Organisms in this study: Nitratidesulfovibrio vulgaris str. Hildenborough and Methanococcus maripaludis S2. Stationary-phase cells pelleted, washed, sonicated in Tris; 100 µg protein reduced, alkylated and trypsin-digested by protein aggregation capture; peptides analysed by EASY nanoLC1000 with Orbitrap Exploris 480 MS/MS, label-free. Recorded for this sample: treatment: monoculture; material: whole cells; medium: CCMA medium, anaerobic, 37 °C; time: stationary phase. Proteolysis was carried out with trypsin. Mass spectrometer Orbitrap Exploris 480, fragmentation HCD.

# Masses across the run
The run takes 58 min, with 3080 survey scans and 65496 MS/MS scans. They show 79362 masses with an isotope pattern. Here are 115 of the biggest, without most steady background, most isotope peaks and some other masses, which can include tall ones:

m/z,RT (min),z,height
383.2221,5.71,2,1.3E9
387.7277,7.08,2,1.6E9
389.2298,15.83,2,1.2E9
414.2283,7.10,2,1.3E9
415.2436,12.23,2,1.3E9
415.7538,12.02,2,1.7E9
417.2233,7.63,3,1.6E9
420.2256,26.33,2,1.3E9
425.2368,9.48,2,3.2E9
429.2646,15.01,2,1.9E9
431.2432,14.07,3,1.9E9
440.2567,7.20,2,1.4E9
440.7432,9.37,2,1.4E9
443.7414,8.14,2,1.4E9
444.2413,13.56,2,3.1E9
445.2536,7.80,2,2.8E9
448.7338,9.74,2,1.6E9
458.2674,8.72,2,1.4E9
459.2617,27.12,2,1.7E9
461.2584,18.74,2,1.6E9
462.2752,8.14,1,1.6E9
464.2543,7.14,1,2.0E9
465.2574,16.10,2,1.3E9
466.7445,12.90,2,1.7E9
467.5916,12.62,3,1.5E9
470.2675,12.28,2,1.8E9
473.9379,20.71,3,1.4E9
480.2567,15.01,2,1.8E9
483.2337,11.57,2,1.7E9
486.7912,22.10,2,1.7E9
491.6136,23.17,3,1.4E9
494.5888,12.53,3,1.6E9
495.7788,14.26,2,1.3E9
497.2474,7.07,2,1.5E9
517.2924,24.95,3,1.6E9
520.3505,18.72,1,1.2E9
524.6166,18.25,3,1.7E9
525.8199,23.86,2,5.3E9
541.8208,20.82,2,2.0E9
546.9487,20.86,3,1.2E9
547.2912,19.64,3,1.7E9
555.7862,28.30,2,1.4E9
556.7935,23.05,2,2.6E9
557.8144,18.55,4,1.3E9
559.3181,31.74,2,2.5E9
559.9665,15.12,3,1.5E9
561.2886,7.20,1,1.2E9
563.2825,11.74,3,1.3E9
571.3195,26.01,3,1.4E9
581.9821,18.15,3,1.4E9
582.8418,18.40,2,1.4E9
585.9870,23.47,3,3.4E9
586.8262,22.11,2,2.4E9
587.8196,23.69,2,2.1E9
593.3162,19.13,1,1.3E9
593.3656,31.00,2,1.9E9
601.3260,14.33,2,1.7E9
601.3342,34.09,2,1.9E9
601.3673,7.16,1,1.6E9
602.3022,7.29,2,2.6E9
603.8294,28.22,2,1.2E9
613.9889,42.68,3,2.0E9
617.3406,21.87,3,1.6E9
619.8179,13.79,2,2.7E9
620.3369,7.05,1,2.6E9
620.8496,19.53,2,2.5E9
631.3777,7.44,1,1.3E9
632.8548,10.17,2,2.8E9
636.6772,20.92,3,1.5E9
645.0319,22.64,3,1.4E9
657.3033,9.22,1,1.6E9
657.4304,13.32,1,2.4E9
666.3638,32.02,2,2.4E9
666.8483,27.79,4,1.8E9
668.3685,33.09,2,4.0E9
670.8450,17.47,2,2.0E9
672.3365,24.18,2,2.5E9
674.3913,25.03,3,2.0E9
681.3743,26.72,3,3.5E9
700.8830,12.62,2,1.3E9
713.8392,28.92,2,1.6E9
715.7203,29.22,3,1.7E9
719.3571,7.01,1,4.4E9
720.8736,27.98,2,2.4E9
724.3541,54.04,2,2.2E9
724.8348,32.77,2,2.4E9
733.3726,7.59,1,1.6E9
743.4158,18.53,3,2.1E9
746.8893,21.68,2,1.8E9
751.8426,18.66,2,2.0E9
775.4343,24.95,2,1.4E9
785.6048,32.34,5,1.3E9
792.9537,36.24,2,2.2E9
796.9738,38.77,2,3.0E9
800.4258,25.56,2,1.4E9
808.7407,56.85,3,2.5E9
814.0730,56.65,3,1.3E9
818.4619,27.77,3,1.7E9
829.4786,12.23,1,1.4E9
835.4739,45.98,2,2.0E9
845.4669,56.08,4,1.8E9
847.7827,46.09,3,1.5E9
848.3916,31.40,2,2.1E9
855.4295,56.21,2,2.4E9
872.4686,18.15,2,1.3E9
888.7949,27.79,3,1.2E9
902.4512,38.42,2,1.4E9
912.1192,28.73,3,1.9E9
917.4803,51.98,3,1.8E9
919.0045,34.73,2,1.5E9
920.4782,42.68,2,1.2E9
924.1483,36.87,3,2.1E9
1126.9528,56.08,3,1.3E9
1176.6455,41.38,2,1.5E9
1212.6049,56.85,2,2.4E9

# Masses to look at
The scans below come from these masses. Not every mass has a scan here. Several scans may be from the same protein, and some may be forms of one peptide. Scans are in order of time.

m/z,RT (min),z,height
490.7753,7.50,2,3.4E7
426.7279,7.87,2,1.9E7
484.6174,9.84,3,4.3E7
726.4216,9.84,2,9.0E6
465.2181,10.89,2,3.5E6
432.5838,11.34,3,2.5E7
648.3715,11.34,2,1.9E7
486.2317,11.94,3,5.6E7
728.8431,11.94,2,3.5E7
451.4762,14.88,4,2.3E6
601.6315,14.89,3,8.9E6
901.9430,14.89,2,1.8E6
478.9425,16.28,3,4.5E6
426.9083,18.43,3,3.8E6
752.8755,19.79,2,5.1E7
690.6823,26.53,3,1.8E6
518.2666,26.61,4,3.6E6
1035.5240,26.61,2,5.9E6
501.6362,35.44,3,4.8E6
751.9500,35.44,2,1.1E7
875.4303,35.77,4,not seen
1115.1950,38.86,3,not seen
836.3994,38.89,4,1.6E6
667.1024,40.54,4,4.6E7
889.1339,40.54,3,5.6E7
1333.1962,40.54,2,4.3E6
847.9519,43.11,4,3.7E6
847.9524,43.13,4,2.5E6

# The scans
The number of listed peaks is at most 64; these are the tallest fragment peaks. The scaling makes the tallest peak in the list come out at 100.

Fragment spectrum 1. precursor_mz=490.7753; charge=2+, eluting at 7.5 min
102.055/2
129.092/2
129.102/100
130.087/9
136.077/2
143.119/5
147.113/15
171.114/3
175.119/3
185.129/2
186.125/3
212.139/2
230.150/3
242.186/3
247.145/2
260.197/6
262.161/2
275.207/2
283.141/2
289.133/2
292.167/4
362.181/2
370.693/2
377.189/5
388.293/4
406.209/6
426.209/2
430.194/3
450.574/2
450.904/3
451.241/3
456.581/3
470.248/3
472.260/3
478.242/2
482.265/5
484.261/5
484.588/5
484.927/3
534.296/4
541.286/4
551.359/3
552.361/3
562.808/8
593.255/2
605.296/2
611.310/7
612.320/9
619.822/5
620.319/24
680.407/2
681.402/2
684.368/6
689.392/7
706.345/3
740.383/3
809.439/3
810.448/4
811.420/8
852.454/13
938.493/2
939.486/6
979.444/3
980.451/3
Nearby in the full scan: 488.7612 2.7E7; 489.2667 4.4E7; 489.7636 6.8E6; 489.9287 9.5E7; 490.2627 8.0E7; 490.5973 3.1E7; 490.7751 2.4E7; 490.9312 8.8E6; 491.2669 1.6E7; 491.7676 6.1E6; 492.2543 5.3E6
Peptide: KYADDLKK (almost certain)
Source protein: Anaerobic Ribonucleoside-triphosphate reductase (nrdD, Q6M0P2)
Annotation: 147.11 (y_1), 275.21 (y_2), 388.29 (y_3), 689.39 (y_6), 852.45 (y_7), 292.17 (b_2), 593.26 (b_5), 706.35 (b_6), 129.10 (y_1-H2O), 130.09 (y_1-NH3), 482.27 (parent-NH3^2), 136.08 (immonium Y)

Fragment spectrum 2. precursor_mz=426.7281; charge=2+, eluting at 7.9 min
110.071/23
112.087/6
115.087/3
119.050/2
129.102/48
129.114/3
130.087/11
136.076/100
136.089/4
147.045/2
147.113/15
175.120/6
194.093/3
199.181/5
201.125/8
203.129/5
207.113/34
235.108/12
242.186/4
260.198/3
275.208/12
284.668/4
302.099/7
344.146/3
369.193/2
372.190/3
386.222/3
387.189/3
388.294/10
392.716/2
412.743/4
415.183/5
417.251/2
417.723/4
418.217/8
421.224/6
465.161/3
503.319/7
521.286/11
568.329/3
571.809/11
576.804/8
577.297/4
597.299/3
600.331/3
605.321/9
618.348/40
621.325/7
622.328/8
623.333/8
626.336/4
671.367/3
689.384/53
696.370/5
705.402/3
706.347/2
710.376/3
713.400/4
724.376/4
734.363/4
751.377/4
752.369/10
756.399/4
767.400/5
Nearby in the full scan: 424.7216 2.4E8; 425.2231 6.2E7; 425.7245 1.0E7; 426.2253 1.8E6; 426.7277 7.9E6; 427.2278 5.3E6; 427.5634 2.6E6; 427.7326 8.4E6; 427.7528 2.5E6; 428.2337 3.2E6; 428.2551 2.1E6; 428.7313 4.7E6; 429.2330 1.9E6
Against scan 1, the neutral mass is about 128.09 Da lighter. Recurring here: that scan's y_1, y_2, y_3 and y_6. Shifted by that mass: that scan's b_5 to 465.16 (b_4 here).
Peptide: YADDLKK (almost certain)
Source protein: Anaerobic Ribonucleoside-triphosphate reductase (nrdD, Q6M0P2)
Annotation: 147.11 (y_1), 275.21 (y_2), 388.29 (y_3), 503.32 (y_4), 618.35 (y_5), 689.38 (y_6), 235.11 (b_2), 465.16 (b_4), 706.35 (b_6), 129.10 (y_1-H2O), 130.09 (y_1-NH3), 600.33 (y_5-H2O), 671.37 (y_6-H2O), 207.11 (a_2), 417.72 (parent-H2O^2), 418.22 (parent-NH3^2), 242.19 (internal LK), 302.10 (internal ADD), 344.15 (internal DDL), 415.18 (internal ADDL), 136.08 (immonium Y)

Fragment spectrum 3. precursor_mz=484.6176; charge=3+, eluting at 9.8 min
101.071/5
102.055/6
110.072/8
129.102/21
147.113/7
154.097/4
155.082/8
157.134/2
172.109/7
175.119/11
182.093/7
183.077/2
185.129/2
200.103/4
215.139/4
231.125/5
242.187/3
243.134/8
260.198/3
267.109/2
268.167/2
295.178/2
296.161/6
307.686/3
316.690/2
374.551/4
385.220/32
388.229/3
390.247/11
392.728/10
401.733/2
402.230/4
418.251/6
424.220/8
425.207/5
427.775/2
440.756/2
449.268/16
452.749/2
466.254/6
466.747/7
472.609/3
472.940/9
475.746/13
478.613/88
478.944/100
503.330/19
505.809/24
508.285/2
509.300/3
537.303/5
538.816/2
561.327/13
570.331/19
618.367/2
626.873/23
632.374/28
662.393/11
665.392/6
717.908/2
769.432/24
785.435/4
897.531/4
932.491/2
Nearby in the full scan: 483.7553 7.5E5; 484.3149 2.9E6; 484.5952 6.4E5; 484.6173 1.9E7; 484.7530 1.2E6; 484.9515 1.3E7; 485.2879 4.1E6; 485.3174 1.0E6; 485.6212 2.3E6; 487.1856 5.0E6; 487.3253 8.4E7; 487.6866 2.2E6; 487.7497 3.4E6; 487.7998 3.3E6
Peptide: QALEIKHEISKR (almost certain)
Source protein: Anaerobic Ribonucleoside-triphosphate reductase (nrdD, Q6M0P2)
Annotation: 175.12 (y_1), 390.25 (y_3), 503.33 (y_4), 632.37 (y_5), 316.69 (y_5^2), 769.43 (y_6), 385.22 (y_6^2), 897.53 (y_7), 449.27 (y_7^2), 505.81 (y_8^2), 570.33 (y_9^2), 626.87 (y_10^2), 418.25 (y_10^3), 662.39 (y_11^2), 200.10 (b_2), 307.69 (y_5-H2O^2), 440.76 (y_7-NH3^2), 561.33 (y_9-H2O^2), 182.09 (b_2-H2O), 183.08 (b_2-NH3), 295.18 (b_3-H2O), 296.16 (b_3-NH3), 424.22 (b_4-H2O), 425.21 (b_4-NH3), 537.30 (b_5-H2O), 665.39 (b_6-H2O), 401.73 (b_7-H2O^2), 932.49 (b_8-NH3), 466.25 (b_8-H2O^2), 466.75 (b_8-NH3^2), 101.07 (a_1), 172.11 (a_2), 478.61 (parent-H2O^3), 478.94 (parent-NH3^3), 157.13 (internal AL-CO), 185.13 (internal AL), 215.14 (internal LE-CO), 242.19 (internal IK), 243.13 (internal LE), 267.11 (internal HE), 508.29 (internal EIKH), 102.06 (immonium E), 110.07 (immonium H)

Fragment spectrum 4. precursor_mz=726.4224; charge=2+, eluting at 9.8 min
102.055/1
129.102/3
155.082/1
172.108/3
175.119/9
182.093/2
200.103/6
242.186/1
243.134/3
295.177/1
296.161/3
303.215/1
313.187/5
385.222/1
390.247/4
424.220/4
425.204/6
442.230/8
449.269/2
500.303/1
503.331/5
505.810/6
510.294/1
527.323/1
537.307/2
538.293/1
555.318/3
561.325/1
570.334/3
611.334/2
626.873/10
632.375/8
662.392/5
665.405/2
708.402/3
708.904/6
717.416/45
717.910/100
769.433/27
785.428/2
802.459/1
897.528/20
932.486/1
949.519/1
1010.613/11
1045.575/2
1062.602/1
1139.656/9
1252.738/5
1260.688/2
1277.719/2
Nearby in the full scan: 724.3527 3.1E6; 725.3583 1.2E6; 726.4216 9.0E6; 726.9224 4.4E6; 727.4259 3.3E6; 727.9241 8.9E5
The same neutral mass as scan 3, in a different charge state and at about the same time. The peaks in common include that scan's y_6, y_6^2, y_7, y_7^2, y_8^2, y_9^2, y_10^2 and y_11^2.
Peptide: QALEIKHEISKR (almost certain)
Source protein: Anaerobic Ribonucleoside-triphosphate reductase (nrdD, Q6M0P2)
Annotation: 175.12 (y_1), 303.22 (y_2), 390.25 (y_3), 503.33 (y_4), 632.38 (y_5), 769.43 (y_6), 385.22 (y_6^2), 897.53 (y_7), 449.27 (y_7^2), 1010.61 (y_8), 505.81 (y_8^2), 1139.66 (y_9), 570.33 (y_9^2), 1252.74 (y_10), 626.87 (y_10^2), 662.39 (y_11^2), 200.10 (b_2), 313.19 (b_3), 442.23 (b_4), 555.32 (b_5), 949.52 (b_8), 1062.60 (b_9), 1277.72 (b_11), 561.33 (y_9-H2O^2), 182.09 (b_2-H2O), 295.18 (b_3-H2O), 296.16 (b_3-NH3), 424.22 (b_4-H2O), 425.20 (b_4-NH3), 537.31 (b_5-H2O), 538.29 (b_5-NH3), 665.41 (b_6-H2O), 802.46 (b_7-H2O), 932.49 (b_8-NH3), 1045.58 (b_9-NH3), 1260.69 (b_11-NH3), 172.11 (a_2), 527.32 (a_5), 717.42 (parent-H2O^2), 717.91 (parent-NH3^2), 242.19 (internal IK), 243.13 (internal LE), 102.06 (immonium E)

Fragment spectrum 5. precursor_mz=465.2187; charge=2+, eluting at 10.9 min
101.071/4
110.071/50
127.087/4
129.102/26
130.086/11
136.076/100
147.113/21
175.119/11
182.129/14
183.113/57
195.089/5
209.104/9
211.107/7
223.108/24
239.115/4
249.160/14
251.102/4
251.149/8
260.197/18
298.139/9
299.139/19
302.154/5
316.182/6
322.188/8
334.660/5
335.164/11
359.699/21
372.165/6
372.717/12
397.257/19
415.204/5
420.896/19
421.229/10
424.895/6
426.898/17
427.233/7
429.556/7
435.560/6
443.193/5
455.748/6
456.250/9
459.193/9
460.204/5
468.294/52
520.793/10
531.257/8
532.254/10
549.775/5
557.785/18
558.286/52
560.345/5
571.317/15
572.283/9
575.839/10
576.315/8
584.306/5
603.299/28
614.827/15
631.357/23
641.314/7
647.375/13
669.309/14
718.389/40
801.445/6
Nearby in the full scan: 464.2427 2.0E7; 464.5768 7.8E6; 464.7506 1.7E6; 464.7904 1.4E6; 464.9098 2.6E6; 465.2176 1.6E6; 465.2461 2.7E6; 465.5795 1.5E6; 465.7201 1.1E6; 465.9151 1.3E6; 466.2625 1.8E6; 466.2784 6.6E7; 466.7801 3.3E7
Peptide: YYPEETK (more likely than not)
Source protein: Anaerobic Ribonucleoside-triphosphate reductase (nrdD, Q6M0P2), if the peptide is right
Annotation: 147.11 (y_1), 603.30 (y_5), 302.15 (y_5^2), 129.10 (y_1-H2O), 130.09 (y_1-NH3), 299.14 (a_2), 136.08 (immonium Y)

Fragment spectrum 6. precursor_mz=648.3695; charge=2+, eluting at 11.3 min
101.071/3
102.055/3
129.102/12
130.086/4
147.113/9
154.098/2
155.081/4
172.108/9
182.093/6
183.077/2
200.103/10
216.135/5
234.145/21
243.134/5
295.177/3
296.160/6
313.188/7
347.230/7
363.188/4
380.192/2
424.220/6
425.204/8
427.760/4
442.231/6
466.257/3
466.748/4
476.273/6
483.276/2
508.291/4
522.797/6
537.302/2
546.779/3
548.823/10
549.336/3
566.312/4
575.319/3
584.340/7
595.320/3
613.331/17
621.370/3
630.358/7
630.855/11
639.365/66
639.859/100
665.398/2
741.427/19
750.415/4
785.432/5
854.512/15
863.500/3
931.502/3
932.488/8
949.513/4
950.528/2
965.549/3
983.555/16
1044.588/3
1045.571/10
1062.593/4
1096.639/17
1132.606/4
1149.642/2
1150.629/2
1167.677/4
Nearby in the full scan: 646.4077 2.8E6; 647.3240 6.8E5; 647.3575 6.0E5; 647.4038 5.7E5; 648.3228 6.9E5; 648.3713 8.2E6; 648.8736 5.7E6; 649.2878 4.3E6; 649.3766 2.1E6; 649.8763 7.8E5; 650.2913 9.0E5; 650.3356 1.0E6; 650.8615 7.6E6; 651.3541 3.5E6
Relative to scan 4, this peptide measures about 156.11 Da lighter. The peaks in common include scan 4's b_2, b_3, b_4, b_8 and b_9. Shifted by that mass: that scan's y_2 to 147.11 (y_1 here), y_3 to 234.15 (y_2 here), y_4 to 347.23 (y_3 here), y_5 to 476.27 (y_4 here), y_6 to 613.33 (y_5 here).
Peptide: QALEIKHEISK (almost certain)
Source protein: Anaerobic Ribonucleoside-triphosphate reductase (nrdD, Q6M0P2)
Annotation: 147.11 (y_1), 234.15 (y_2), 347.23 (y_3), 476.27 (y_4), 613.33 (y_5), 741.43 (y_6), 854.51 (y_7), 427.76 (y_7^2), 983.56 (y_8), 1096.64 (y_9), 548.82 (y_9^2), 1167.68 (y_10), 584.34 (y_10^2), 200.10 (b_2), 313.19 (b_3), 442.23 (b_4), 949.51 (b_8), 1062.59 (b_9), 575.32 (b_10^2), 129.10 (y_1-H2O), 130.09 (y_1-NH3), 216.14 (y_2-H2O), 595.32 (y_5-H2O), 965.55 (y_8-H2O), 483.28 (y_8-H2O^2), 182.09 (b_2-H2O), 183.08 (b_2-NH3), 295.18 (b_3-H2O), 296.16 (b_3-NH3), 424.22 (b_4-H2O), 425.20 (b_4-NH3), 537.30 (b_5-H2O), 665.40 (b_6-H2O), 931.50 (b_8-H2O), 932.49 (b_8-NH3), 466.26 (b_8-H2O^2), 466.75 (b_8-NH3^2), 1044.59 (b_9-H2O), 1045.57 (b_9-NH3), 522.80 (b_9-H2O^2), 1132.61 (b_10-NH3), 566.31 (b_10-H2O^2), 101.07 (a_1), 172.11 (a_2), 639.37 (parent-H2O^2), 639.86 (parent-NH3^2), 243.13 (internal LE), 380.19 (internal HEI), 508.29 (internal EIKH), 102.06 (immonium E)

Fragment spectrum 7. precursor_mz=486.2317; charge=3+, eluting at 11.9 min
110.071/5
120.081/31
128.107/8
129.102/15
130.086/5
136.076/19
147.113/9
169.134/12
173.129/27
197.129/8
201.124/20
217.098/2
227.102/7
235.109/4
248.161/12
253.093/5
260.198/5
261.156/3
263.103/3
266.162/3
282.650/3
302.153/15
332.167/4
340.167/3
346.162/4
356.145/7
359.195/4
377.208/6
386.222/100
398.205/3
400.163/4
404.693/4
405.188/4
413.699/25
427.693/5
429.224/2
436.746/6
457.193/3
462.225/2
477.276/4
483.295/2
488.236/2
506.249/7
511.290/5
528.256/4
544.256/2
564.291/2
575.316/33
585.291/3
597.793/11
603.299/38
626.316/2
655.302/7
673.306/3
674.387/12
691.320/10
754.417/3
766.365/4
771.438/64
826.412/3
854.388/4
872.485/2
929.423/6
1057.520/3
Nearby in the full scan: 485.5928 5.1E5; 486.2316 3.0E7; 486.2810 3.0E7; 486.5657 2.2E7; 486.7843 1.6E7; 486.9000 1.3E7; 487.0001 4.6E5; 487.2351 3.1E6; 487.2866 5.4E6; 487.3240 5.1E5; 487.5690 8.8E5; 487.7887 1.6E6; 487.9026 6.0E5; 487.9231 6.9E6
Peptide: FDHKYYPEETK (almost certain)
Source protein: Anaerobic Ribonucleoside-triphosphate reductase (nrdD, Q6M0P2)
Annotation: 147.11 (y_1), 248.16 (y_2), 377.21 (y_3), 506.25 (y_4), 603.30 (y_5), 302.15 (y_5^2), 766.37 (y_6), 929.42 (y_7), 1057.52 (y_8), 597.79 (y_9^2), 655.30 (y_10^2), 263.10 (b_2), 400.16 (b_3), 528.26 (b_4), 691.32 (b_5), 346.16 (b_5^2), 854.39 (b_6), 427.69 (b_6^2), 129.10 (y_1-H2O), 130.09 (y_1-NH3), 359.20 (y_3-H2O), 488.24 (y_4-H2O), 585.29 (y_5-H2O), 673.31 (b_5-H2O), 235.11 (a_2), 356.15 (internal PEE), 429.22 (internal HKY), 457.19 (internal PEET), 544.26 (internal DHKY), 110.07 (immonium H), 120.08 (immonium F), 136.08 (immonium Y)
Looks chimeric with: VTPVSNLNK, 2+, precursor 486.28. Ions: 201.12 (b_2), 261.16 (y_2), 575.32 (y_5), 674.39 (y_6), 771.44 (y_7), 872.49 (y_8)

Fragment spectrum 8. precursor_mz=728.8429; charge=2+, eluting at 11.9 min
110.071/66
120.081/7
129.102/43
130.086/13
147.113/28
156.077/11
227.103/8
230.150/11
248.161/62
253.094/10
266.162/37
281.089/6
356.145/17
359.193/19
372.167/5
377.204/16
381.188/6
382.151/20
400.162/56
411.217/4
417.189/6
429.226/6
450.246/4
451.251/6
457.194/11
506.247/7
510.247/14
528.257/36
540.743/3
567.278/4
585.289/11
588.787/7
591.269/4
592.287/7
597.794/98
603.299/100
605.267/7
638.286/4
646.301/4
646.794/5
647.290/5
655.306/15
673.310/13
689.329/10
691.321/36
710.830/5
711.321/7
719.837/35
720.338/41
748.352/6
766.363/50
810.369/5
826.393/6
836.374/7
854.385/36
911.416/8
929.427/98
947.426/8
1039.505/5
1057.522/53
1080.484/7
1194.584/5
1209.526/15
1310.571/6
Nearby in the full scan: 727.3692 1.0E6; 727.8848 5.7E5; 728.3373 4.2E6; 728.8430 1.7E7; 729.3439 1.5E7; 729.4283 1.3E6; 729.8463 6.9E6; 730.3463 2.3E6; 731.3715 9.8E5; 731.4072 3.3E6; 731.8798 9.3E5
The same neutral mass as scan 7, at another charge and at about the same time. The peaks in common include that scan's y_3, y_4, y_5, y_6, y_7, y_8, y_9^2 and y_10^2.
Peptide: FDHKYYPEETK (almost certain)
Source protein: Anaerobic Ribonucleoside-triphosphate reductase (nrdD, Q6M0P2)
Annotation: 147.11 (y_1), 248.16 (y_2), 377.20 (y_3), 506.25 (y_4), 603.30 (y_5), 766.36 (y_6), 929.43 (y_7), 1057.52 (y_8), 1194.58 (y_9), 597.79 (y_9^2), 655.31 (y_10^2), 400.16 (b_3), 528.26 (b_4), 691.32 (b_5), 854.39 (b_6), 1080.48 (b_8), 540.74 (b_8^2), 1209.53 (b_9), 605.27 (b_9^2), 1310.57 (b_10), 129.10 (y_1-H2O), 130.09 (y_1-NH3), 230.15 (y_2-H2O), 359.19 (y_3-H2O), 585.29 (y_5-H2O), 748.35 (y_6-H2O), 911.42 (y_7-H2O), 1039.51 (y_8-H2O), 588.79 (y_9-H2O^2), 646.30 (y_10-H2O^2), 382.15 (b_3-H2O), 510.25 (b_4-H2O), 673.31 (b_5-H2O), 836.37 (b_6-H2O), 372.17 (a_3), 826.39 (a_6), 719.84 (parent-H2O^2), 227.10 (internal PE), 253.09 (internal DH), 266.16 (internal HK), 356.15 (internal PEE), 381.19 (internal DHK), 429.23 (internal HKY), 457.19 (internal PEET), 592.29 (internal HKYY), 110.07 (immonium H), 120.08 (immonium F), 720.34 (parent-H2O^2 M+1)

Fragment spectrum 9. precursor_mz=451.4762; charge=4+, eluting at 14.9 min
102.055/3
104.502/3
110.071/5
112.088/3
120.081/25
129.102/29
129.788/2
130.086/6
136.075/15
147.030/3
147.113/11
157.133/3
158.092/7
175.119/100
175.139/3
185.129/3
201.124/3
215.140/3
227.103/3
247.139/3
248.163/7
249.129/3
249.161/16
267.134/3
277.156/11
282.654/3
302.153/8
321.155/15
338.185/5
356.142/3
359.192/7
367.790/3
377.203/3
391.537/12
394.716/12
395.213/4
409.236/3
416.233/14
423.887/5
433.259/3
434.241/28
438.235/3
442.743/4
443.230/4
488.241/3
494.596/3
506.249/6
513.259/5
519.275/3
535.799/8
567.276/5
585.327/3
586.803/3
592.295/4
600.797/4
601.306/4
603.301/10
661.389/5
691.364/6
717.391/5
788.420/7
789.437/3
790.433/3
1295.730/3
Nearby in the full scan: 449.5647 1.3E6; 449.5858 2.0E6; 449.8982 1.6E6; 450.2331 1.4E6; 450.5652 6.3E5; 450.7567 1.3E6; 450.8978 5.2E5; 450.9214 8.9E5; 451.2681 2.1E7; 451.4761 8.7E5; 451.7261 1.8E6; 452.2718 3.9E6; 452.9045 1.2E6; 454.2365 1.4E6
Against scan 7, the neutral mass is about 346.20 Da heavier. Shared peaks include that scan's y_1, y_2, y_3, y_4, y_5 and y_5^2. Shifted by that mass, divided by the ion's charge: scan 7's b_6^2 to 600.80 (b_9^2 here).
Peptide: FAKFDHKYYPEETK (highly likely)
Source protein: Anaerobic Ribonucleoside-triphosphate reductase (nrdD, Q6M0P2)
Annotation: 147.11 (y_1), 248.16 (y_2), 377.20 (y_3), 506.25 (y_4), 603.30 (y_5), 302.15 (y_5^2), 600.80 (b_9^2), 129.10 (y_1-H2O), 130.09 (y_1-NH3), 359.19 (y_3-H2O), 488.24 (y_4-H2O), 102.06 (immonium E), 110.07 (immonium H), 120.08 (immonium F), 136.08 (immonium Y)

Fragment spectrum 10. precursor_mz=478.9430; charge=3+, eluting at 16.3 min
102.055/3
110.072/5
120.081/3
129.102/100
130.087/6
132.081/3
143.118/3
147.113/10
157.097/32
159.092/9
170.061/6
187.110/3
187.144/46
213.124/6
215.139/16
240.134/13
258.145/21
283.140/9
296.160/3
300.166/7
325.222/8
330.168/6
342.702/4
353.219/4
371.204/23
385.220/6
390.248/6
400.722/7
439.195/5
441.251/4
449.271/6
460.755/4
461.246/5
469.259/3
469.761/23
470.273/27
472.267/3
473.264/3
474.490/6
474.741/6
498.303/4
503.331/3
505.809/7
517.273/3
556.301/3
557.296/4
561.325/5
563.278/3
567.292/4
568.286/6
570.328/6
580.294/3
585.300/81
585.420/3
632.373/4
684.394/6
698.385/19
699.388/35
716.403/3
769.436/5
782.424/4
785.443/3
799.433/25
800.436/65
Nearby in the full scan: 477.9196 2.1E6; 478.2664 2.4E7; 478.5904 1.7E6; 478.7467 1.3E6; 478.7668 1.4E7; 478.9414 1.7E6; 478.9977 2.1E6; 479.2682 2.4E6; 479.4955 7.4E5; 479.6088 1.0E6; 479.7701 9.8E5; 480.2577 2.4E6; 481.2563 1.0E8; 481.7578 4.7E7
Relative to scan 4, this peptide measures about 17.02 Da lighter. The peaks in common include that scan's y_3, y_4, y_5, y_6, y_6^2, y_7^2, y_8^2 and y_9^2. Moved by the same mass: scan 4's b_3 to 296.16.
Peptide: [-17.0265]-QALEIKHEISKR (highly likely)
Source protein: Anaerobic Ribonucleoside-triphosphate reductase (nrdD, Q6M0P2)
Annotation: 390.25 (y_3), 503.33 (y_4), 632.37 (y_5), 769.44 (y_6), 385.22 (y_6^2), 449.27 (y_7^2), 505.81 (y_8^2), 570.33 (y_9^2), 296.16 (b_3), 561.33 (y_9-H2O^2), 785.44 (b_7-H2O), 473.26 (parent-NH3^3), 102.06 (immonium E), 110.07 (immonium H)

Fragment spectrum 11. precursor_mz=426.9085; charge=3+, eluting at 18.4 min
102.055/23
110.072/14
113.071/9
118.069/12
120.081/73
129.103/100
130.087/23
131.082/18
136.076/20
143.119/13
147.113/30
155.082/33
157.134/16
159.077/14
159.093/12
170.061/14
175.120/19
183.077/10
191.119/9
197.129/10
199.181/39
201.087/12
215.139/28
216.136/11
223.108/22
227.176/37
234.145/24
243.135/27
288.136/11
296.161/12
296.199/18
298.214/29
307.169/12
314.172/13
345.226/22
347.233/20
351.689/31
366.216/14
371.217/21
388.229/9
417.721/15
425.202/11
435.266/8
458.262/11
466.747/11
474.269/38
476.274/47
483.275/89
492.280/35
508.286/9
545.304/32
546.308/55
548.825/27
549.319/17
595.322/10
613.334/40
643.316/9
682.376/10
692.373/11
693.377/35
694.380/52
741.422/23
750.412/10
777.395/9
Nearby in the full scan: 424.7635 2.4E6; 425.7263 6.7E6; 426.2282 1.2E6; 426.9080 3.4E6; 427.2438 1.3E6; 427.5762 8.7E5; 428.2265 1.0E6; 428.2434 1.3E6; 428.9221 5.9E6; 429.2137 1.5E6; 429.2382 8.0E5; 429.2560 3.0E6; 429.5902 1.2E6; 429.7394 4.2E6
Relative to scan 6, this peptide measures about 17.02 Da lighter. Shared peaks include that scan's y_1, y_2, y_3, y_4, y_5, y_6 and y_9^2. Shifted by that mass: scan 6's b_2 to 183.08, b_3 to 296.16, b_4 to 425.20.
Peptide: [-17.0265]-QALEIKHEISK (almost certain)
Source protein: Anaerobic Ribonucleoside-triphosphate reductase (nrdD, Q6M0P2)
Annotation: 147.11 (y_1), 234.15 (y_2), 347.23 (y_3), 476.27 (y_4), 613.33 (y_5), 307.17 (y_5^2), 741.42 (y_6), 371.22 (y_6^2), 492.28 (y_8^2), 548.83 (y_9^2), 366.22 (y_9^3), 183.08 (b_2), 296.16 (b_3), 425.20 (b_4), 466.75 (b_8^2), 129.10 (y_1-H2O), 130.09 (y_1-NH3), 216.14 (y_2-H2O), 458.26 (y_4-H2O), 595.32 (y_5-H2O), 483.28 (y_8-H2O^2), 155.08 (a_2), 314.17 (internal ALE), 508.29 (internal EIKH), 102.06 (immonium E), 110.07 (immonium H)
Looks chimeric with: GTFAEGLR, 2+, precursor 425.73. Ions: 159.08 (b_2), 175.12 (y_1), 345.23 (y_3), 474.27 (y_4), 545.30 (y_5), 692.37 (y_6)

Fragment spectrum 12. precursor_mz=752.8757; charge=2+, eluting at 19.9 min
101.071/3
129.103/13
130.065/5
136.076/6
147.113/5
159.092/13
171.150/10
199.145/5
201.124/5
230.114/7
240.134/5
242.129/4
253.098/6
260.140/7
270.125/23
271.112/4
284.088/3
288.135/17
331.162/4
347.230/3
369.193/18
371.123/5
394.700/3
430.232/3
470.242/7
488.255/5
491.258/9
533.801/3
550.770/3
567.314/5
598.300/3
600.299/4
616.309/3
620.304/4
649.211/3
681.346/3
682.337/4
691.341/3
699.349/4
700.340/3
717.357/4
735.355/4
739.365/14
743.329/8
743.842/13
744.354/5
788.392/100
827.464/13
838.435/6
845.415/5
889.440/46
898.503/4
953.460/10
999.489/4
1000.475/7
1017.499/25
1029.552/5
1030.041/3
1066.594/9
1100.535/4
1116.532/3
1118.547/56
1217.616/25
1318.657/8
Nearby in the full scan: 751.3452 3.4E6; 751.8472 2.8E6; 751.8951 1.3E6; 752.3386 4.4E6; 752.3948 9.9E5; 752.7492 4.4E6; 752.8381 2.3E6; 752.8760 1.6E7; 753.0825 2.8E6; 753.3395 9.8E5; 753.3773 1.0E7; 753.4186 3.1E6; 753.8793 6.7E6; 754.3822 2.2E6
Peptide: WTVTQTPAESTAGR (almost certain)
Source protein: Anaerobic Ribonucleoside-triphosphate reductase (nrdD, Q6M0P2)
Annotation: 491.26 (y_5), 620.30 (y_6), 691.34 (y_7), 788.39 (y_8), 394.70 (y_8^2), 889.44 (y_9), 1017.50 (y_10), 1118.55 (y_11), 1217.62 (y_12), 1318.66 (y_13), 288.14 (b_2), 488.26 (b_4), 616.31 (b_5), 717.36 (b_6), 999.49 (y_10-H2O), 1000.48 (y_10-NH3), 1100.54 (y_11-H2O), 550.77 (y_11-H2O^2), 270.13 (b_2-H2O), 369.19 (b_3-H2O), 470.24 (b_4-H2O), 598.30 (b_5-H2O), 699.35 (b_6-H2O), 260.14 (a_2), 201.12 (internal TV), 230.11 (internal TQ), 331.16 (internal TQT), 430.23 (internal TVTQ), 101.07 (immonium Q), 159.09 (immonium W)

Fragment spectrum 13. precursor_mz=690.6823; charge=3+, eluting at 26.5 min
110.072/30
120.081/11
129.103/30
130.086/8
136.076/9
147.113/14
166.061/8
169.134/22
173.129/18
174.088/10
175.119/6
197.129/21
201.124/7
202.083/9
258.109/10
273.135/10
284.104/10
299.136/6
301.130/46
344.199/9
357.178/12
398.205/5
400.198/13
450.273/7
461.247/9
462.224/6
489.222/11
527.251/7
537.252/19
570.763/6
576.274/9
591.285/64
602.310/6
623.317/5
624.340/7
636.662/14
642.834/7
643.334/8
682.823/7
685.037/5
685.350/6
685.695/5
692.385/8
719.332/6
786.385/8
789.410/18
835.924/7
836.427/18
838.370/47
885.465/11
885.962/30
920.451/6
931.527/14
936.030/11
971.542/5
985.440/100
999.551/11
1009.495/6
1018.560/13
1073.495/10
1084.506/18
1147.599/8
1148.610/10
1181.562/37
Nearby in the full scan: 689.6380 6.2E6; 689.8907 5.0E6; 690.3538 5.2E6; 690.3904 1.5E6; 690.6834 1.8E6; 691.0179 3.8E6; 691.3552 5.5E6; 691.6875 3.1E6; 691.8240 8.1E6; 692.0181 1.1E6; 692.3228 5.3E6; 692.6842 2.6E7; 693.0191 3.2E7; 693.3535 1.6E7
Peptide: YHVGSELHESPEALAFGVK (highly likely)
Source protein: Anaerobic Ribonucleoside-triphosphate reductase (nrdD, Q6M0P2)
Annotation: 147.11 (y_1), 450.27 (y_4), 931.53 (y_9), 1018.56 (y_10), 1147.60 (y_11), 642.83 (y_12^2), 835.92 (y_16^2), 885.47 (y_17^2), 301.13 (b_2), 400.20 (b_3), 786.39 (b_7), 462.22 (b_8^2), 129.10 (y_1-H2O), 130.09 (y_1-NH3), 273.14 (a_2), 110.07 (immonium H), 120.08 (immonium F), 136.08 (immonium Y), 643.33 (y_12^2 M+1), 1148.61 (y_11 M+1)

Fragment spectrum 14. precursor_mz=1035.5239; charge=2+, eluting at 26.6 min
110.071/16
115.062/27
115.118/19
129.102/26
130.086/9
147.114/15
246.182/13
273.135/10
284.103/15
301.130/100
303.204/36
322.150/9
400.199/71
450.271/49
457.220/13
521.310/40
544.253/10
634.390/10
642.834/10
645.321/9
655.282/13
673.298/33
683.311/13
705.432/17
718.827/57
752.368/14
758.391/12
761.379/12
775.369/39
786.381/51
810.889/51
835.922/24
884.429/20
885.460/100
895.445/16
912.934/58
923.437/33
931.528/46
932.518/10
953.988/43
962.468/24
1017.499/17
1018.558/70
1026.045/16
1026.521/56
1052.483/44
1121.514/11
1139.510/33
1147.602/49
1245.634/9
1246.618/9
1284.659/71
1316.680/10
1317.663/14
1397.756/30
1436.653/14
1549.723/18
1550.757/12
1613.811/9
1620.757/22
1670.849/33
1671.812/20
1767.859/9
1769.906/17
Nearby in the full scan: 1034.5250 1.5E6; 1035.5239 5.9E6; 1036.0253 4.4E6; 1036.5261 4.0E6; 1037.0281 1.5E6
Same neutral mass as scan 13, at another charge and at about the same time. Shared peaks include scan 13's y_1, y_4, y_9, y_10, y_11, y_12^2, y_16^2 and y_17^2.
Peptide: YHVGSELHESPEALAFGVK (almost certain)
Source protein: Anaerobic Ribonucleoside-triphosphate reductase (nrdD, Q6M0P2)
Annotation: 147.11 (y_1), 246.18 (y_2), 303.20 (y_3), 450.27 (y_4), 521.31 (y_5), 634.39 (y_6), 705.43 (y_7), 931.53 (y_9), 1018.56 (y_10), 1147.60 (y_11), 1284.66 (y_12), 642.83 (y_12^2), 1397.76 (y_13), 1613.81 (y_15), 1670.85 (y_16), 835.92 (y_16^2), 1769.91 (y_17), 885.46 (y_17^2), 953.99 (y_18^2), 301.13 (b_2), 400.20 (b_3), 457.22 (b_4), 544.25 (b_5), 673.30 (b_6), 786.38 (b_7), 923.44 (b_8), 1052.48 (b_9), 1139.51 (b_10), 683.31 (b_12^2), 1436.65 (b_13), 718.83 (b_13^2), 1549.72 (b_14), 775.37 (b_14^2), 1620.76 (b_15), 810.89 (b_15^2), 884.43 (b_16^2), 912.93 (b_17^2), 962.47 (b_18^2), 129.10 (y_1-H2O), 130.09 (y_1-NH3), 655.28 (b_6-H2O), 1121.51 (b_10-H2O), 273.14 (a_2), 895.45 (a_8), 1026.52 (parent-H2O^2), 110.07 (immonium H)

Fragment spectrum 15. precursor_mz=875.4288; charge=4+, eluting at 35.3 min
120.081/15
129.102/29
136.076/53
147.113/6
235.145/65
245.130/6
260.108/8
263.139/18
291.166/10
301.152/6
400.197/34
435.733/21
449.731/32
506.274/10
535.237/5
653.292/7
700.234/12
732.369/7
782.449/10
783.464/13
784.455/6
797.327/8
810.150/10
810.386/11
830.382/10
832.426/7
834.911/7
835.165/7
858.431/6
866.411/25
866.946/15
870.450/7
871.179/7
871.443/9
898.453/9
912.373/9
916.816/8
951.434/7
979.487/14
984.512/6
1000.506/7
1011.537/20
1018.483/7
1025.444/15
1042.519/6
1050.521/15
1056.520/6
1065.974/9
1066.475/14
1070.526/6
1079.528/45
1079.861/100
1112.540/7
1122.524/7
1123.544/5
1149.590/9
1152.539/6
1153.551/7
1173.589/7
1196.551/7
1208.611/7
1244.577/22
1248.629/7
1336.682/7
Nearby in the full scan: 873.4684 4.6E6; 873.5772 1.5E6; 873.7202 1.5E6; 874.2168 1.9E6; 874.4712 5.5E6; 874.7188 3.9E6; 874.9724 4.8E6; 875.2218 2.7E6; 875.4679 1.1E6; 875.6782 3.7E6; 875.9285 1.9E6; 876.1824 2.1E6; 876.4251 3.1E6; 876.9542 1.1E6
Peptide: RLYHDNVLPFLTQEFDGEQYYRYDSTTK (highly likely)
Source protein: Anaerobic Ribonucleoside-triphosphate reductase (nrdD, Q6M0P2)
Annotation: 147.11 (y_1), 1196.55 (y_9), 1065.97 (y_17^2), 1122.52 (y_18^2), 1244.58 (y_20^2), 400.20 (b_6^2), 898.45 (b_7), 449.73 (b_7^2), 1011.54 (b_8), 506.27 (b_8^2), 129.10 (y_1-H2O), 1079.53 (b_18-NH3^2), 871.18 (parent-NH3^4), 120.08 (immonium F), 136.08 (immonium Y), 1066.48 (y_17^2 M+1)

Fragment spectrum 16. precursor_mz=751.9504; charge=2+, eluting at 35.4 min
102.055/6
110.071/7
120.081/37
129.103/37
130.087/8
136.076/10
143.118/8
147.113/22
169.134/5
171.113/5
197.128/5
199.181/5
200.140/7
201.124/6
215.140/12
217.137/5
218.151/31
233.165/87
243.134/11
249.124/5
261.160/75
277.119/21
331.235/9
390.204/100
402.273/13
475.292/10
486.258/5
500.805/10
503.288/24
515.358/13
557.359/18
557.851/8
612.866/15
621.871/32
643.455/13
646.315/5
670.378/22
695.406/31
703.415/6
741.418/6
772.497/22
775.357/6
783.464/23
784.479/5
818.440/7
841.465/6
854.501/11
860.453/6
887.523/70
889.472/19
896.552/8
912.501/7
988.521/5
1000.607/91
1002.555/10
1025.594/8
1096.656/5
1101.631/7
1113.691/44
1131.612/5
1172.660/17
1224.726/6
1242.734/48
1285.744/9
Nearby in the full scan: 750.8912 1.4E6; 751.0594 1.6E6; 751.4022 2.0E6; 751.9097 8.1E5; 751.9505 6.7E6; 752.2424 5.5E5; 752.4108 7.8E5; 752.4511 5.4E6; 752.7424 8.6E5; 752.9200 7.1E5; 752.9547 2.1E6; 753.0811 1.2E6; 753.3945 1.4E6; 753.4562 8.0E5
Peptide: LFEILDEKLAIAK (almost certain)
Source protein: Anaerobic Ribonucleoside-triphosphate reductase (nrdD, Q6M0P2)
Annotation: 147.11 (y_1), 218.15 (y_2), 331.24 (y_3), 402.27 (y_4), 515.36 (y_5), 643.46 (y_6), 772.50 (y_7), 887.52 (y_8), 1000.61 (y_9), 500.81 (y_9^2), 1113.69 (y_10), 1242.73 (y_11), 621.87 (y_11^2), 695.41 (y_12^2), 261.16 (b_2), 390.20 (b_3), 503.29 (b_4), 1101.63 (b_9), 1172.66 (b_10), 1285.74 (b_11), 129.10 (y_1-H2O), 130.09 (y_1-NH3), 200.14 (y_2-H2O), 201.12 (y_2-NH3), 1096.66 (y_10-NH3), 1224.73 (y_11-H2O), 612.87 (y_11-H2O^2), 486.26 (b_8-NH3^2), 670.38 (b_12-NH3^2), 233.17 (a_2), 475.29 (a_4), 215.14 (internal EI-CO), 243.13 (internal EI), 249.12 (internal FE-CO), 277.12 (internal FE), 102.06 (immonium E), 120.08 (immonium F)

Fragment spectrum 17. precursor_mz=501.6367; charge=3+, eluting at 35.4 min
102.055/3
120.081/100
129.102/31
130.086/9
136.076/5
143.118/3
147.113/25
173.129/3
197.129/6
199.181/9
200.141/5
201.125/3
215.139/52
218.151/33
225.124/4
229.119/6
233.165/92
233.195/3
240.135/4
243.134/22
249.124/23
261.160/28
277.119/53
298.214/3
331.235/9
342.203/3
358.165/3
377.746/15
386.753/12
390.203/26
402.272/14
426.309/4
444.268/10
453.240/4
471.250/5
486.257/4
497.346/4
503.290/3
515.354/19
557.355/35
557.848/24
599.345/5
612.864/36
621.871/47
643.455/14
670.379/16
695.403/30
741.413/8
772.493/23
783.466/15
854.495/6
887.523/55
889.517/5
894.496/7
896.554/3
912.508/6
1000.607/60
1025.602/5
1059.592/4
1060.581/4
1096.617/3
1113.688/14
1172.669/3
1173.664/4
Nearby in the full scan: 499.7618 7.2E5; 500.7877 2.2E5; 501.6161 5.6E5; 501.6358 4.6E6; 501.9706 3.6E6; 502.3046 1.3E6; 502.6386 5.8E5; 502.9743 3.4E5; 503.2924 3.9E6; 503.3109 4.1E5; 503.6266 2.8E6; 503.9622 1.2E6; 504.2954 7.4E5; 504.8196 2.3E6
The same neutral mass as scan 16, in a different charge state and at about the same time. Shared peaks include scan 16's y_5, y_6, y_7, y_8, y_9, y_10, y_11^2 and y_12^2.
Peptide: LFEILDEKLAIAK (almost certain)
Source protein: Anaerobic Ribonucleoside-triphosphate reductase (nrdD, Q6M0P2)
Annotation: 147.11 (y_1), 218.15 (y_2), 331.24 (y_3), 402.27 (y_4), 515.35 (y_5), 643.46 (y_6), 772.49 (y_7), 386.75 (y_7^2), 887.52 (y_8), 444.27 (y_8^2), 1000.61 (y_9), 1113.69 (y_10), 557.36 (y_10^2), 621.87 (y_11^2), 695.40 (y_12^2), 261.16 (b_2), 390.20 (b_3), 503.29 (b_4), 1172.67 (b_10), 129.10 (y_1-H2O), 130.09 (y_1-NH3), 200.14 (y_2-H2O), 201.13 (y_2-NH3), 377.75 (y_7-H2O^2), 612.86 (y_11-H2O^2), 486.26 (b_8-NH3^2), 670.38 (b_12-NH3^2), 233.17 (a_2), 215.14 (internal EI-CO), 225.12 (internal EI-H2O), 229.12 (internal LD), 243.13 (internal EI), 249.12 (internal FE-CO), 277.12 (internal FE), 298.21 (internal LAI), 342.20 (internal ILD), 426.31 (internal KLAI), 471.25 (internal EILD), 102.06 (immonium E), 120.08 (immonium F), 1173.66 (b_10 M+1)

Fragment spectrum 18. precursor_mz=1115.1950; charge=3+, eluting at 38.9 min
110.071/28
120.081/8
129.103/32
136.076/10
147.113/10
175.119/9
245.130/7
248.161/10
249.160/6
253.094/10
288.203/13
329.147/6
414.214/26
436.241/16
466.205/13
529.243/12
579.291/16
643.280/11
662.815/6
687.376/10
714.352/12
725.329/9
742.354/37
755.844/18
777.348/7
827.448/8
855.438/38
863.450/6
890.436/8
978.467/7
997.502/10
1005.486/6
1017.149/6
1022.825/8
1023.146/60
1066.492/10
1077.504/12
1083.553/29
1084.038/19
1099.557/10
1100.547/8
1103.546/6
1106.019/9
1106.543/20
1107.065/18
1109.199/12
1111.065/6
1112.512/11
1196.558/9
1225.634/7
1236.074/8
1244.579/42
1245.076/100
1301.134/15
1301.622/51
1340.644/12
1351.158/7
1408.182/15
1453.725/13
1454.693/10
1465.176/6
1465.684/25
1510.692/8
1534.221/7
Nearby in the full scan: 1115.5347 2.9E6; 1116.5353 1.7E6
Peptide: LYHDNVLPFLTQEFDGEQYYRYDSTTK as its M+1 isotope (about even); alternatively LYHDNVLPFLTQ[+0.9840]EFDGEQYYRYDSTTK (less likely)
Source protein: Anaerobic Ribonucleoside-triphosphate reductase (nrdD, Q6M0P2)
Annotation under the best match: 147.11 (y_1), 248.16 (y_2), 436.24 (y_4), 1196.56 (y_9), 662.82 (y_10^2), 1510.69 (y_12), 755.84 (y_12^2), 1244.58 (y_20^2), 1465.18 (y_24^2), 414.21 (b_3), 529.24 (b_4), 643.28 (b_5), 742.35 (b_6), 855.44 (b_7), 1099.56 (b_9), 129.10 (y_1-H2O), 1236.07 (y_20-NH3^2), 725.33 (b_6-NH3), 249.16 (a_2), 827.45 (a_7), 1109.20 (parent-NH3^3), 329.15 (internal DNV), 466.21 (internal HDNV), 110.07 (immonium H), 120.08 (immonium F), 136.08 (immonium Y), 1245.08 (y_20^2 M+1), 1465.68 (y_24^2 M+1)

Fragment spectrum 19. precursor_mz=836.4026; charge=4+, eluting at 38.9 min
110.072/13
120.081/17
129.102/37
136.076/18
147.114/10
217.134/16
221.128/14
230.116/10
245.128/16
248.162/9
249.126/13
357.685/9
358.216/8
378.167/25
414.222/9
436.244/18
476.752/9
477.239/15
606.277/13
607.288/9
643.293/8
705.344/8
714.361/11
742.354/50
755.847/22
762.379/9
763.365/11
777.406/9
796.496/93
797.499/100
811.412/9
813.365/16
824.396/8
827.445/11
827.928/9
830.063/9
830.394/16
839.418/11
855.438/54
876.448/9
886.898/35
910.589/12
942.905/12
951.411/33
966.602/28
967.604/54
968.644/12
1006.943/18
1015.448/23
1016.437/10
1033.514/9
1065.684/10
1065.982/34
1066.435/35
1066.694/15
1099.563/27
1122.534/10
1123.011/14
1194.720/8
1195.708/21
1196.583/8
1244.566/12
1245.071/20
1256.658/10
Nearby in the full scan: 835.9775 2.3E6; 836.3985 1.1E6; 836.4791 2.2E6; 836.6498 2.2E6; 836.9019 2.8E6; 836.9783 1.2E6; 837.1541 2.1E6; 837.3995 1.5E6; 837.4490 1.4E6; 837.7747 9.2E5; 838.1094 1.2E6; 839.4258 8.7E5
Compared with scan 15, the neutral mass is about 156.10 Da lighter. Recurring here: scan 15's y_1, y_17^2, y_18^2 and y_20^2. Shifted by that mass: that scan's b_7 to 742.35 (b_6 here), b_8 to 855.44 (b_7 here).
Peptide: LYHDNVLPFLTQEFDGEQYYRYDSTTK (almost certain)
Source protein: Anaerobic Ribonucleoside-triphosphate reductase (nrdD, Q6M0P2)
Annotation: 147.11 (y_1), 248.16 (y_2), 436.24 (y_4), 1033.51 (y_8), 1196.58 (y_9), 755.85 (y_12^2), 813.37 (y_13^2), 886.90 (y_14^2), 951.41 (y_15^2), 1015.45 (y_16^2), 1065.98 (y_17^2), 1122.53 (y_18^2), 1244.57 (y_20^2), 830.06 (y_20^3), 414.22 (b_3), 643.29 (b_5), 742.35 (b_6), 855.44 (b_7), 476.75 (b_8^2), 1099.56 (b_9), 129.10 (y_1-H2O), 942.91 (y_15-NH3^2), 1006.94 (y_16-NH3^2), 777.41 (b_13-NH3^2), 714.36 (a_6), 827.45 (a_7), 358.22 (internal LPF), 110.07 (immonium H), 120.08 (immonium F), 136.08 (immonium Y), 830.39 (y_20^3 M+1), 1245.07 (y_20^2 M+1)
Looks chimeric with: TFEVEVGIPPASALIK, 2+, precursor 835.98. Ions: 249.13 (b_2), 378.17 (b_3), 477.24 (b_4), 606.28 (b_5), 796.50 (y_8), 966.60 (y_10), 1194.72 (y_12)

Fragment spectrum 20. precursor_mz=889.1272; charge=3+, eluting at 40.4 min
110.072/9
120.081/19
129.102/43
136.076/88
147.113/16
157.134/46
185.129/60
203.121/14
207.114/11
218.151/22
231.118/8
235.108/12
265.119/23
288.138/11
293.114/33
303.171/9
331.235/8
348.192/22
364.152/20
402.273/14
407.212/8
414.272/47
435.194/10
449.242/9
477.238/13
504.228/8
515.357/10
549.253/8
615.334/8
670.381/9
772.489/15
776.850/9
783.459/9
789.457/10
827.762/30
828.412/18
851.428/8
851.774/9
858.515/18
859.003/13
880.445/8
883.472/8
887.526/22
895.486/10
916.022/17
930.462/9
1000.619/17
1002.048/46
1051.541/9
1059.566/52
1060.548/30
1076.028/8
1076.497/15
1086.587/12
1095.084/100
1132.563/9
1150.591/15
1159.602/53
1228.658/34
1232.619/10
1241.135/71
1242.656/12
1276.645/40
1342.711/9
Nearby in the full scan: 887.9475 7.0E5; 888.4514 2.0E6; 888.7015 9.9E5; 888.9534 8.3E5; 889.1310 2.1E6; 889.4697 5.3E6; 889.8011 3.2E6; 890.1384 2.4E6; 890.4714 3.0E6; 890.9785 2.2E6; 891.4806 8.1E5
Compared with scan 17, the neutral mass is about 1162.47 Da heavier. Shared peaks include that scan's y_1, y_2, y_3, y_4, y_5, y_7, y_8 and y_9. Shifted by that mass, divided by the ion's charge: that scan's y_12^2 to 1276.65 (y_23^2 here).
Peptide: IAYEADGDDGRLFEILDEKLAIAK (highly likely)
Source protein: Anaerobic Ribonucleoside-triphosphate reductase (nrdD, Q6M0P2)
Annotation: 147.11 (y_1), 218.15 (y_2), 331.24 (y_3), 402.27 (y_4), 515.36 (y_5), 772.49 (y_7), 887.53 (y_8), 1000.62 (y_9), 858.52 (y_15^2), 916.02 (y_16^2), 1002.05 (y_18^2), 1059.57 (y_19^2), 1095.08 (y_20^2), 1159.60 (y_21^2), 1241.14 (y_22^2), 827.76 (y_22^3), 1276.65 (y_23^2), 185.13 (b_2), 348.19 (b_3), 477.24 (b_4), 776.85 (b_14^2), 1076.03 (b_19^2), 1132.56 (b_20^2), 129.10 (y_1-H2O), 1150.59 (y_21-H2O^2), 1232.62 (y_22-NH3^2), 157.13 (a_2), 449.24 (a_4), 207.11 (internal AY-CO), 235.11 (internal AY), 265.12 (internal YE-CO), 293.11 (internal YE), 364.15 (internal AYE), 120.08 (immonium F), 136.08 (immonium Y)

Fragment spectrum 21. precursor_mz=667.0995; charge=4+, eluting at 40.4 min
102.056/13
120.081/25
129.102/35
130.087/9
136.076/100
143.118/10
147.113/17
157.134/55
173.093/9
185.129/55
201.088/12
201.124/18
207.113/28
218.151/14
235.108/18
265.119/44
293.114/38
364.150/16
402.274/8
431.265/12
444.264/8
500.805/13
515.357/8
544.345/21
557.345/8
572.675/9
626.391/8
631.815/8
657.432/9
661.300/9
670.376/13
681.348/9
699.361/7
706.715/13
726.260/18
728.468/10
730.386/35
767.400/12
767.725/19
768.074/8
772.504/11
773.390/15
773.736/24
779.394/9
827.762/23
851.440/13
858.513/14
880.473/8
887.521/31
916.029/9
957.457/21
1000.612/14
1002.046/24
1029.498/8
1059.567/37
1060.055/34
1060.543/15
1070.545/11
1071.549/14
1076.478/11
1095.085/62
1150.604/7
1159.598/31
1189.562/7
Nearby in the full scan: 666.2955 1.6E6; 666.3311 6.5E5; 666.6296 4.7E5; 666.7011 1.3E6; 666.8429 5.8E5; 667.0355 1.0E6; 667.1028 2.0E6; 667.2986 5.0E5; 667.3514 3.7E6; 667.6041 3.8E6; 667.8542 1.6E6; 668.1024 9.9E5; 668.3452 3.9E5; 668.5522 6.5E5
Same neutral mass as scan 20, in a different charge state and at about the same time. Shared peaks include that scan's y_9, y_15^2, y_16^2, y_18^2, y_19^2, y_20^2, y_21^2 and y_22^3.
Peptide: IAYEADGDDGRLFEILDEKLAIAK (almost certain)
Source protein: Anaerobic Ribonucleoside-triphosphate reductase (nrdD, Q6M0P2)
Annotation: 147.11 (y_1), 218.15 (y_2), 402.27 (y_4), 515.36 (y_5), 772.50 (y_7), 887.52 (y_8), 444.26 (y_8^2), 1000.61 (y_9), 500.81 (y_9^2), 557.35 (y_10^2), 858.51 (y_15^2), 572.68 (y_15^3), 916.03 (y_16^2), 1002.05 (y_18^2), 1059.57 (y_19^2), 706.72 (y_19^3), 1095.09 (y_20^2), 730.39 (y_20^3), 1159.60 (y_21^2), 773.39 (y_21^3), 827.76 (y_22^3), 851.44 (y_23^3), 185.13 (b_2), 129.10 (y_1-H2O), 130.09 (y_1-NH3), 201.12 (y_2-NH3), 1150.60 (y_21-H2O^2), 157.13 (a_2), 173.09 (internal EA-CO), 201.09 (internal EA), 207.11 (internal AY-CO), 235.11 (internal AY), 265.12 (internal YE-CO), 293.11 (internal YE), 364.15 (internal AYE), 102.06 (immonium E), 120.08 (immonium F), 136.08 (immonium Y)
Looks chimeric with: KALEEVNGDLAEAILKLGN, 3+, precursor 666.37. Ions: 431.27 (y_4), 544.35 (y_5), 657.43 (y_6), 670.38 (b_6), 728.47 (y_7)

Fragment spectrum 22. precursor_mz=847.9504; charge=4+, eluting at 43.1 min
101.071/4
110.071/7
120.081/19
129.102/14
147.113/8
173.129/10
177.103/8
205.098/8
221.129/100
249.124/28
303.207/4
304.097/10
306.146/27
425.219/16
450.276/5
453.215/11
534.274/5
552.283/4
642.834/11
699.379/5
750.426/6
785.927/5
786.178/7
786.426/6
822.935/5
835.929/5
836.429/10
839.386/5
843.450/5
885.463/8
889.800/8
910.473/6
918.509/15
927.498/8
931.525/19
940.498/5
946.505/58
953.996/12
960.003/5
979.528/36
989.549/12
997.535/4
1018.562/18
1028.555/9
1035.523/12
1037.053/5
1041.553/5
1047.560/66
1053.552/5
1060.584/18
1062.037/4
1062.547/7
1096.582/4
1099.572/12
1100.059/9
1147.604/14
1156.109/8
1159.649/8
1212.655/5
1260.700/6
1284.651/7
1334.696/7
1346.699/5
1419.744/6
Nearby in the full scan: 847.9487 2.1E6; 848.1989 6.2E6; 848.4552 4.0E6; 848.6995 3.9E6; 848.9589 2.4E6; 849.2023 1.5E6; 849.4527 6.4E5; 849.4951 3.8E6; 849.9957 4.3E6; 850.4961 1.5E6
Compared with scan 14, this peptide measures about 1318.74 Da heavier. The peaks in common include scan 14's y_9, y_10, y_11, y_12, y_12^2, y_16^2, y_17^2 and y_18^2.
Peptide: TFGFVGLNELLKYHVGSELHESPEALAFGVK (almost certain)
Source protein: Anaerobic Ribonucleoside-triphosphate reductase (nrdD, Q6M0P2)
Annotation: 147.11 (y_1), 303.21 (y_3), 450.28 (y_4), 931.53 (y_9), 1018.56 (y_10), 1147.60 (y_11), 1284.65 (y_12), 642.83 (y_12^2), 699.38 (y_13^2), 835.93 (y_16^2), 885.46 (y_17^2), 954.00 (y_18^2), 1035.52 (y_19^2), 1099.57 (y_20^2), 1156.11 (y_21^2), 1212.66 (y_22^2), 889.80 (y_24^3), 927.50 (y_25^3), 946.51 (y_26^3), 979.53 (y_27^3), 1028.56 (y_28^3), 1047.56 (y_29^3), 1096.58 (y_30^3), 249.12 (b_2), 306.15 (b_3), 453.22 (b_4), 552.28 (b_5), 836.43 (b_8), 129.10 (y_1-H2O), 534.27 (b_5-H2O), 221.13 (a_2), 425.22 (a_4), 843.45 (parent-H2O^4), 177.10 (internal FG-CO), 205.10 (internal FG), 110.07 (immonium H), 120.08 (immonium F)
Looks chimeric with: DMGMTVAAGMAIQVTAK, 2+, precursor 847.91. Ions: 304.10 (b_3), 918.51 (y_9), 989.55 (y_10), 1060.58 (y_11), 1159.65 (y_12), 1260.70 (y_13)

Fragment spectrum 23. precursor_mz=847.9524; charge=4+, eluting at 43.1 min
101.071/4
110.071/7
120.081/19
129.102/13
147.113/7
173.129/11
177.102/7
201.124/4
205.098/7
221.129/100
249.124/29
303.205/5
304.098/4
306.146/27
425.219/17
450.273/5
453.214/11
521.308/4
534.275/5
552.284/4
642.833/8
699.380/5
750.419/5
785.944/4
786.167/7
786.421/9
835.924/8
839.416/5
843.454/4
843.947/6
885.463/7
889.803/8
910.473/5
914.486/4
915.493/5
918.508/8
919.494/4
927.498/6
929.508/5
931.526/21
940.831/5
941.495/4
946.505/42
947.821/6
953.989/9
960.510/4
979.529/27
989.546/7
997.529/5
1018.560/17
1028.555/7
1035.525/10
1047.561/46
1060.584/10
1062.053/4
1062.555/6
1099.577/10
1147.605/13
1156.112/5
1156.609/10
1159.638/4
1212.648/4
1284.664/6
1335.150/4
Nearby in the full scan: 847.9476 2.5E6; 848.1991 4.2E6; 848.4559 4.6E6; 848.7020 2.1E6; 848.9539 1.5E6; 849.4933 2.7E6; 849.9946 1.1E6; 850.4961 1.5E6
The same precursor as scan 22 and at about the same time. The peaks in common include scan 22's y_21^2, y_22^2, y_24^3, y_25^3, y_26^3, y_27^3, y_28^3 and y_29^3.
Peptide: TFGFVGLNELLKYHVGSELHESPEALAFGVK (almost certain)
Source protein: Anaerobic Ribonucleoside-triphosphate reductase (nrdD, Q6M0P2)
Annotation: 147.11 (y_1), 303.21 (y_3), 450.27 (y_4), 521.31 (y_5), 931.53 (y_9), 1018.56 (y_10), 1147.61 (y_11), 1284.66 (y_12), 642.83 (y_12^2), 699.38 (y_13^2), 835.92 (y_16^2), 885.46 (y_17^2), 953.99 (y_18^2), 1035.53 (y_19^2), 1099.58 (y_20^2), 1156.11 (y_21^2), 1212.65 (y_22^2), 889.80 (y_24^3), 927.50 (y_25^3), 946.51 (y_26^3), 979.53 (y_27^3), 1028.56 (y_28^3), 1047.56 (y_29^3), 249.12 (b_2), 306.15 (b_3), 453.21 (b_4), 552.28 (b_5), 129.10 (y_1-H2O), 534.28 (b_5-H2O), 221.13 (a_2), 425.22 (a_4), 843.45 (parent-H2O^4), 177.10 (internal FG-CO), 205.10 (internal FG), 110.07 (immonium H), 120.08 (immonium F), 1156.61 (y_21^2 M+1)
Looks chimeric with: DMGMTVAAGMAIQVTAK, 2+, precursor 847.92. Ions: 304.10 (b_3), 918.51 (y_9), 989.55 (y_10), 1060.58 (y_11)

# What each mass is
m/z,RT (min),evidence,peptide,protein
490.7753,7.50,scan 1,KYADDLKK,nrdD
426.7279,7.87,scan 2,YADDLKK,nrdD
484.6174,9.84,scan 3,QALEIKHEISKR,nrdD
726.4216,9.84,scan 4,QALEIKHEISKR,nrdD
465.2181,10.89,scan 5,YYPEETK (uncertain),"nrdD, if the peptide is right"
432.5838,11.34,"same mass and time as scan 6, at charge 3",QALEIKHEISK,nrdD
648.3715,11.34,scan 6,QALEIKHEISK,nrdD
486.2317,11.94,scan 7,FDHKYYPEETK,nrdD
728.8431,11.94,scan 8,FDHKYYPEETK,nrdD
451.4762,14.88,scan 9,FAKFDHKYYPEETK,nrdD
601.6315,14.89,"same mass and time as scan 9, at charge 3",FAKFDHKYYPEETK,nrdD
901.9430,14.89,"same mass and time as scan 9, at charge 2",FAKFDHKYYPEETK,nrdD
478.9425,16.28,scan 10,[-17.0265]-QALEIKHEISKR,nrdD
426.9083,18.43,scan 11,[-17.0265]-QALEIKHEISK,nrdD
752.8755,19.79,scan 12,WTVTQTPAESTAGR,nrdD
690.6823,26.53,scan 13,YHVGSELHESPEALAFGVK,nrdD
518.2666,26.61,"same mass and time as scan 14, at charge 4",YHVGSELHESPEALAFGVK,nrdD
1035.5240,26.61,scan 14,YHVGSELHESPEALAFGVK,nrdD
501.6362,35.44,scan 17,LFEILDEKLAIAK,nrdD
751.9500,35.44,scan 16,LFEILDEKLAIAK,nrdD
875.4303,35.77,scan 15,RLYHDNVLPFLTQEFDGEQYYRYDSTTK,nrdD
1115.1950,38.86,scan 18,LYHDNVLPFLTQEFDGEQYYRYDSTTK as its M+1 isotope (uncertain),nrdD
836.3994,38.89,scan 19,LYHDNVLPFLTQEFDGEQYYRYDSTTK,nrdD
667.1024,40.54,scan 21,IAYEADGDDGRLFEILDEKLAIAK,nrdD
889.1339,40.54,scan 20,IAYEADGDDGRLFEILDEKLAIAK,nrdD
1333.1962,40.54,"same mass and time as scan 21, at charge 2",IAYEADGDDGRLFEILDEKLAIAK,nrdD
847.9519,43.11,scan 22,TFGFVGLNELLKYHVGSELHESPEALAFGVK,nrdD
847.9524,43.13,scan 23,TFGFVGLNELLKYHVGSELHESPEALAFGVK,nrdD

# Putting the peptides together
- Scans 1, 2, 3, 4, 6, 7, 8, 9, 10, 11, 12, 13, 14, 15, 16, 17, 18, 19, 20, 21, 22 and 23: 13 peptides of Anaerobic Ribonucleoside-triphosphate reductase (nrdD, Q6M0P2). These scans cover residues 484-578, 585-592 and 598-625 of its 770 residues. Scan 5 may belong here too.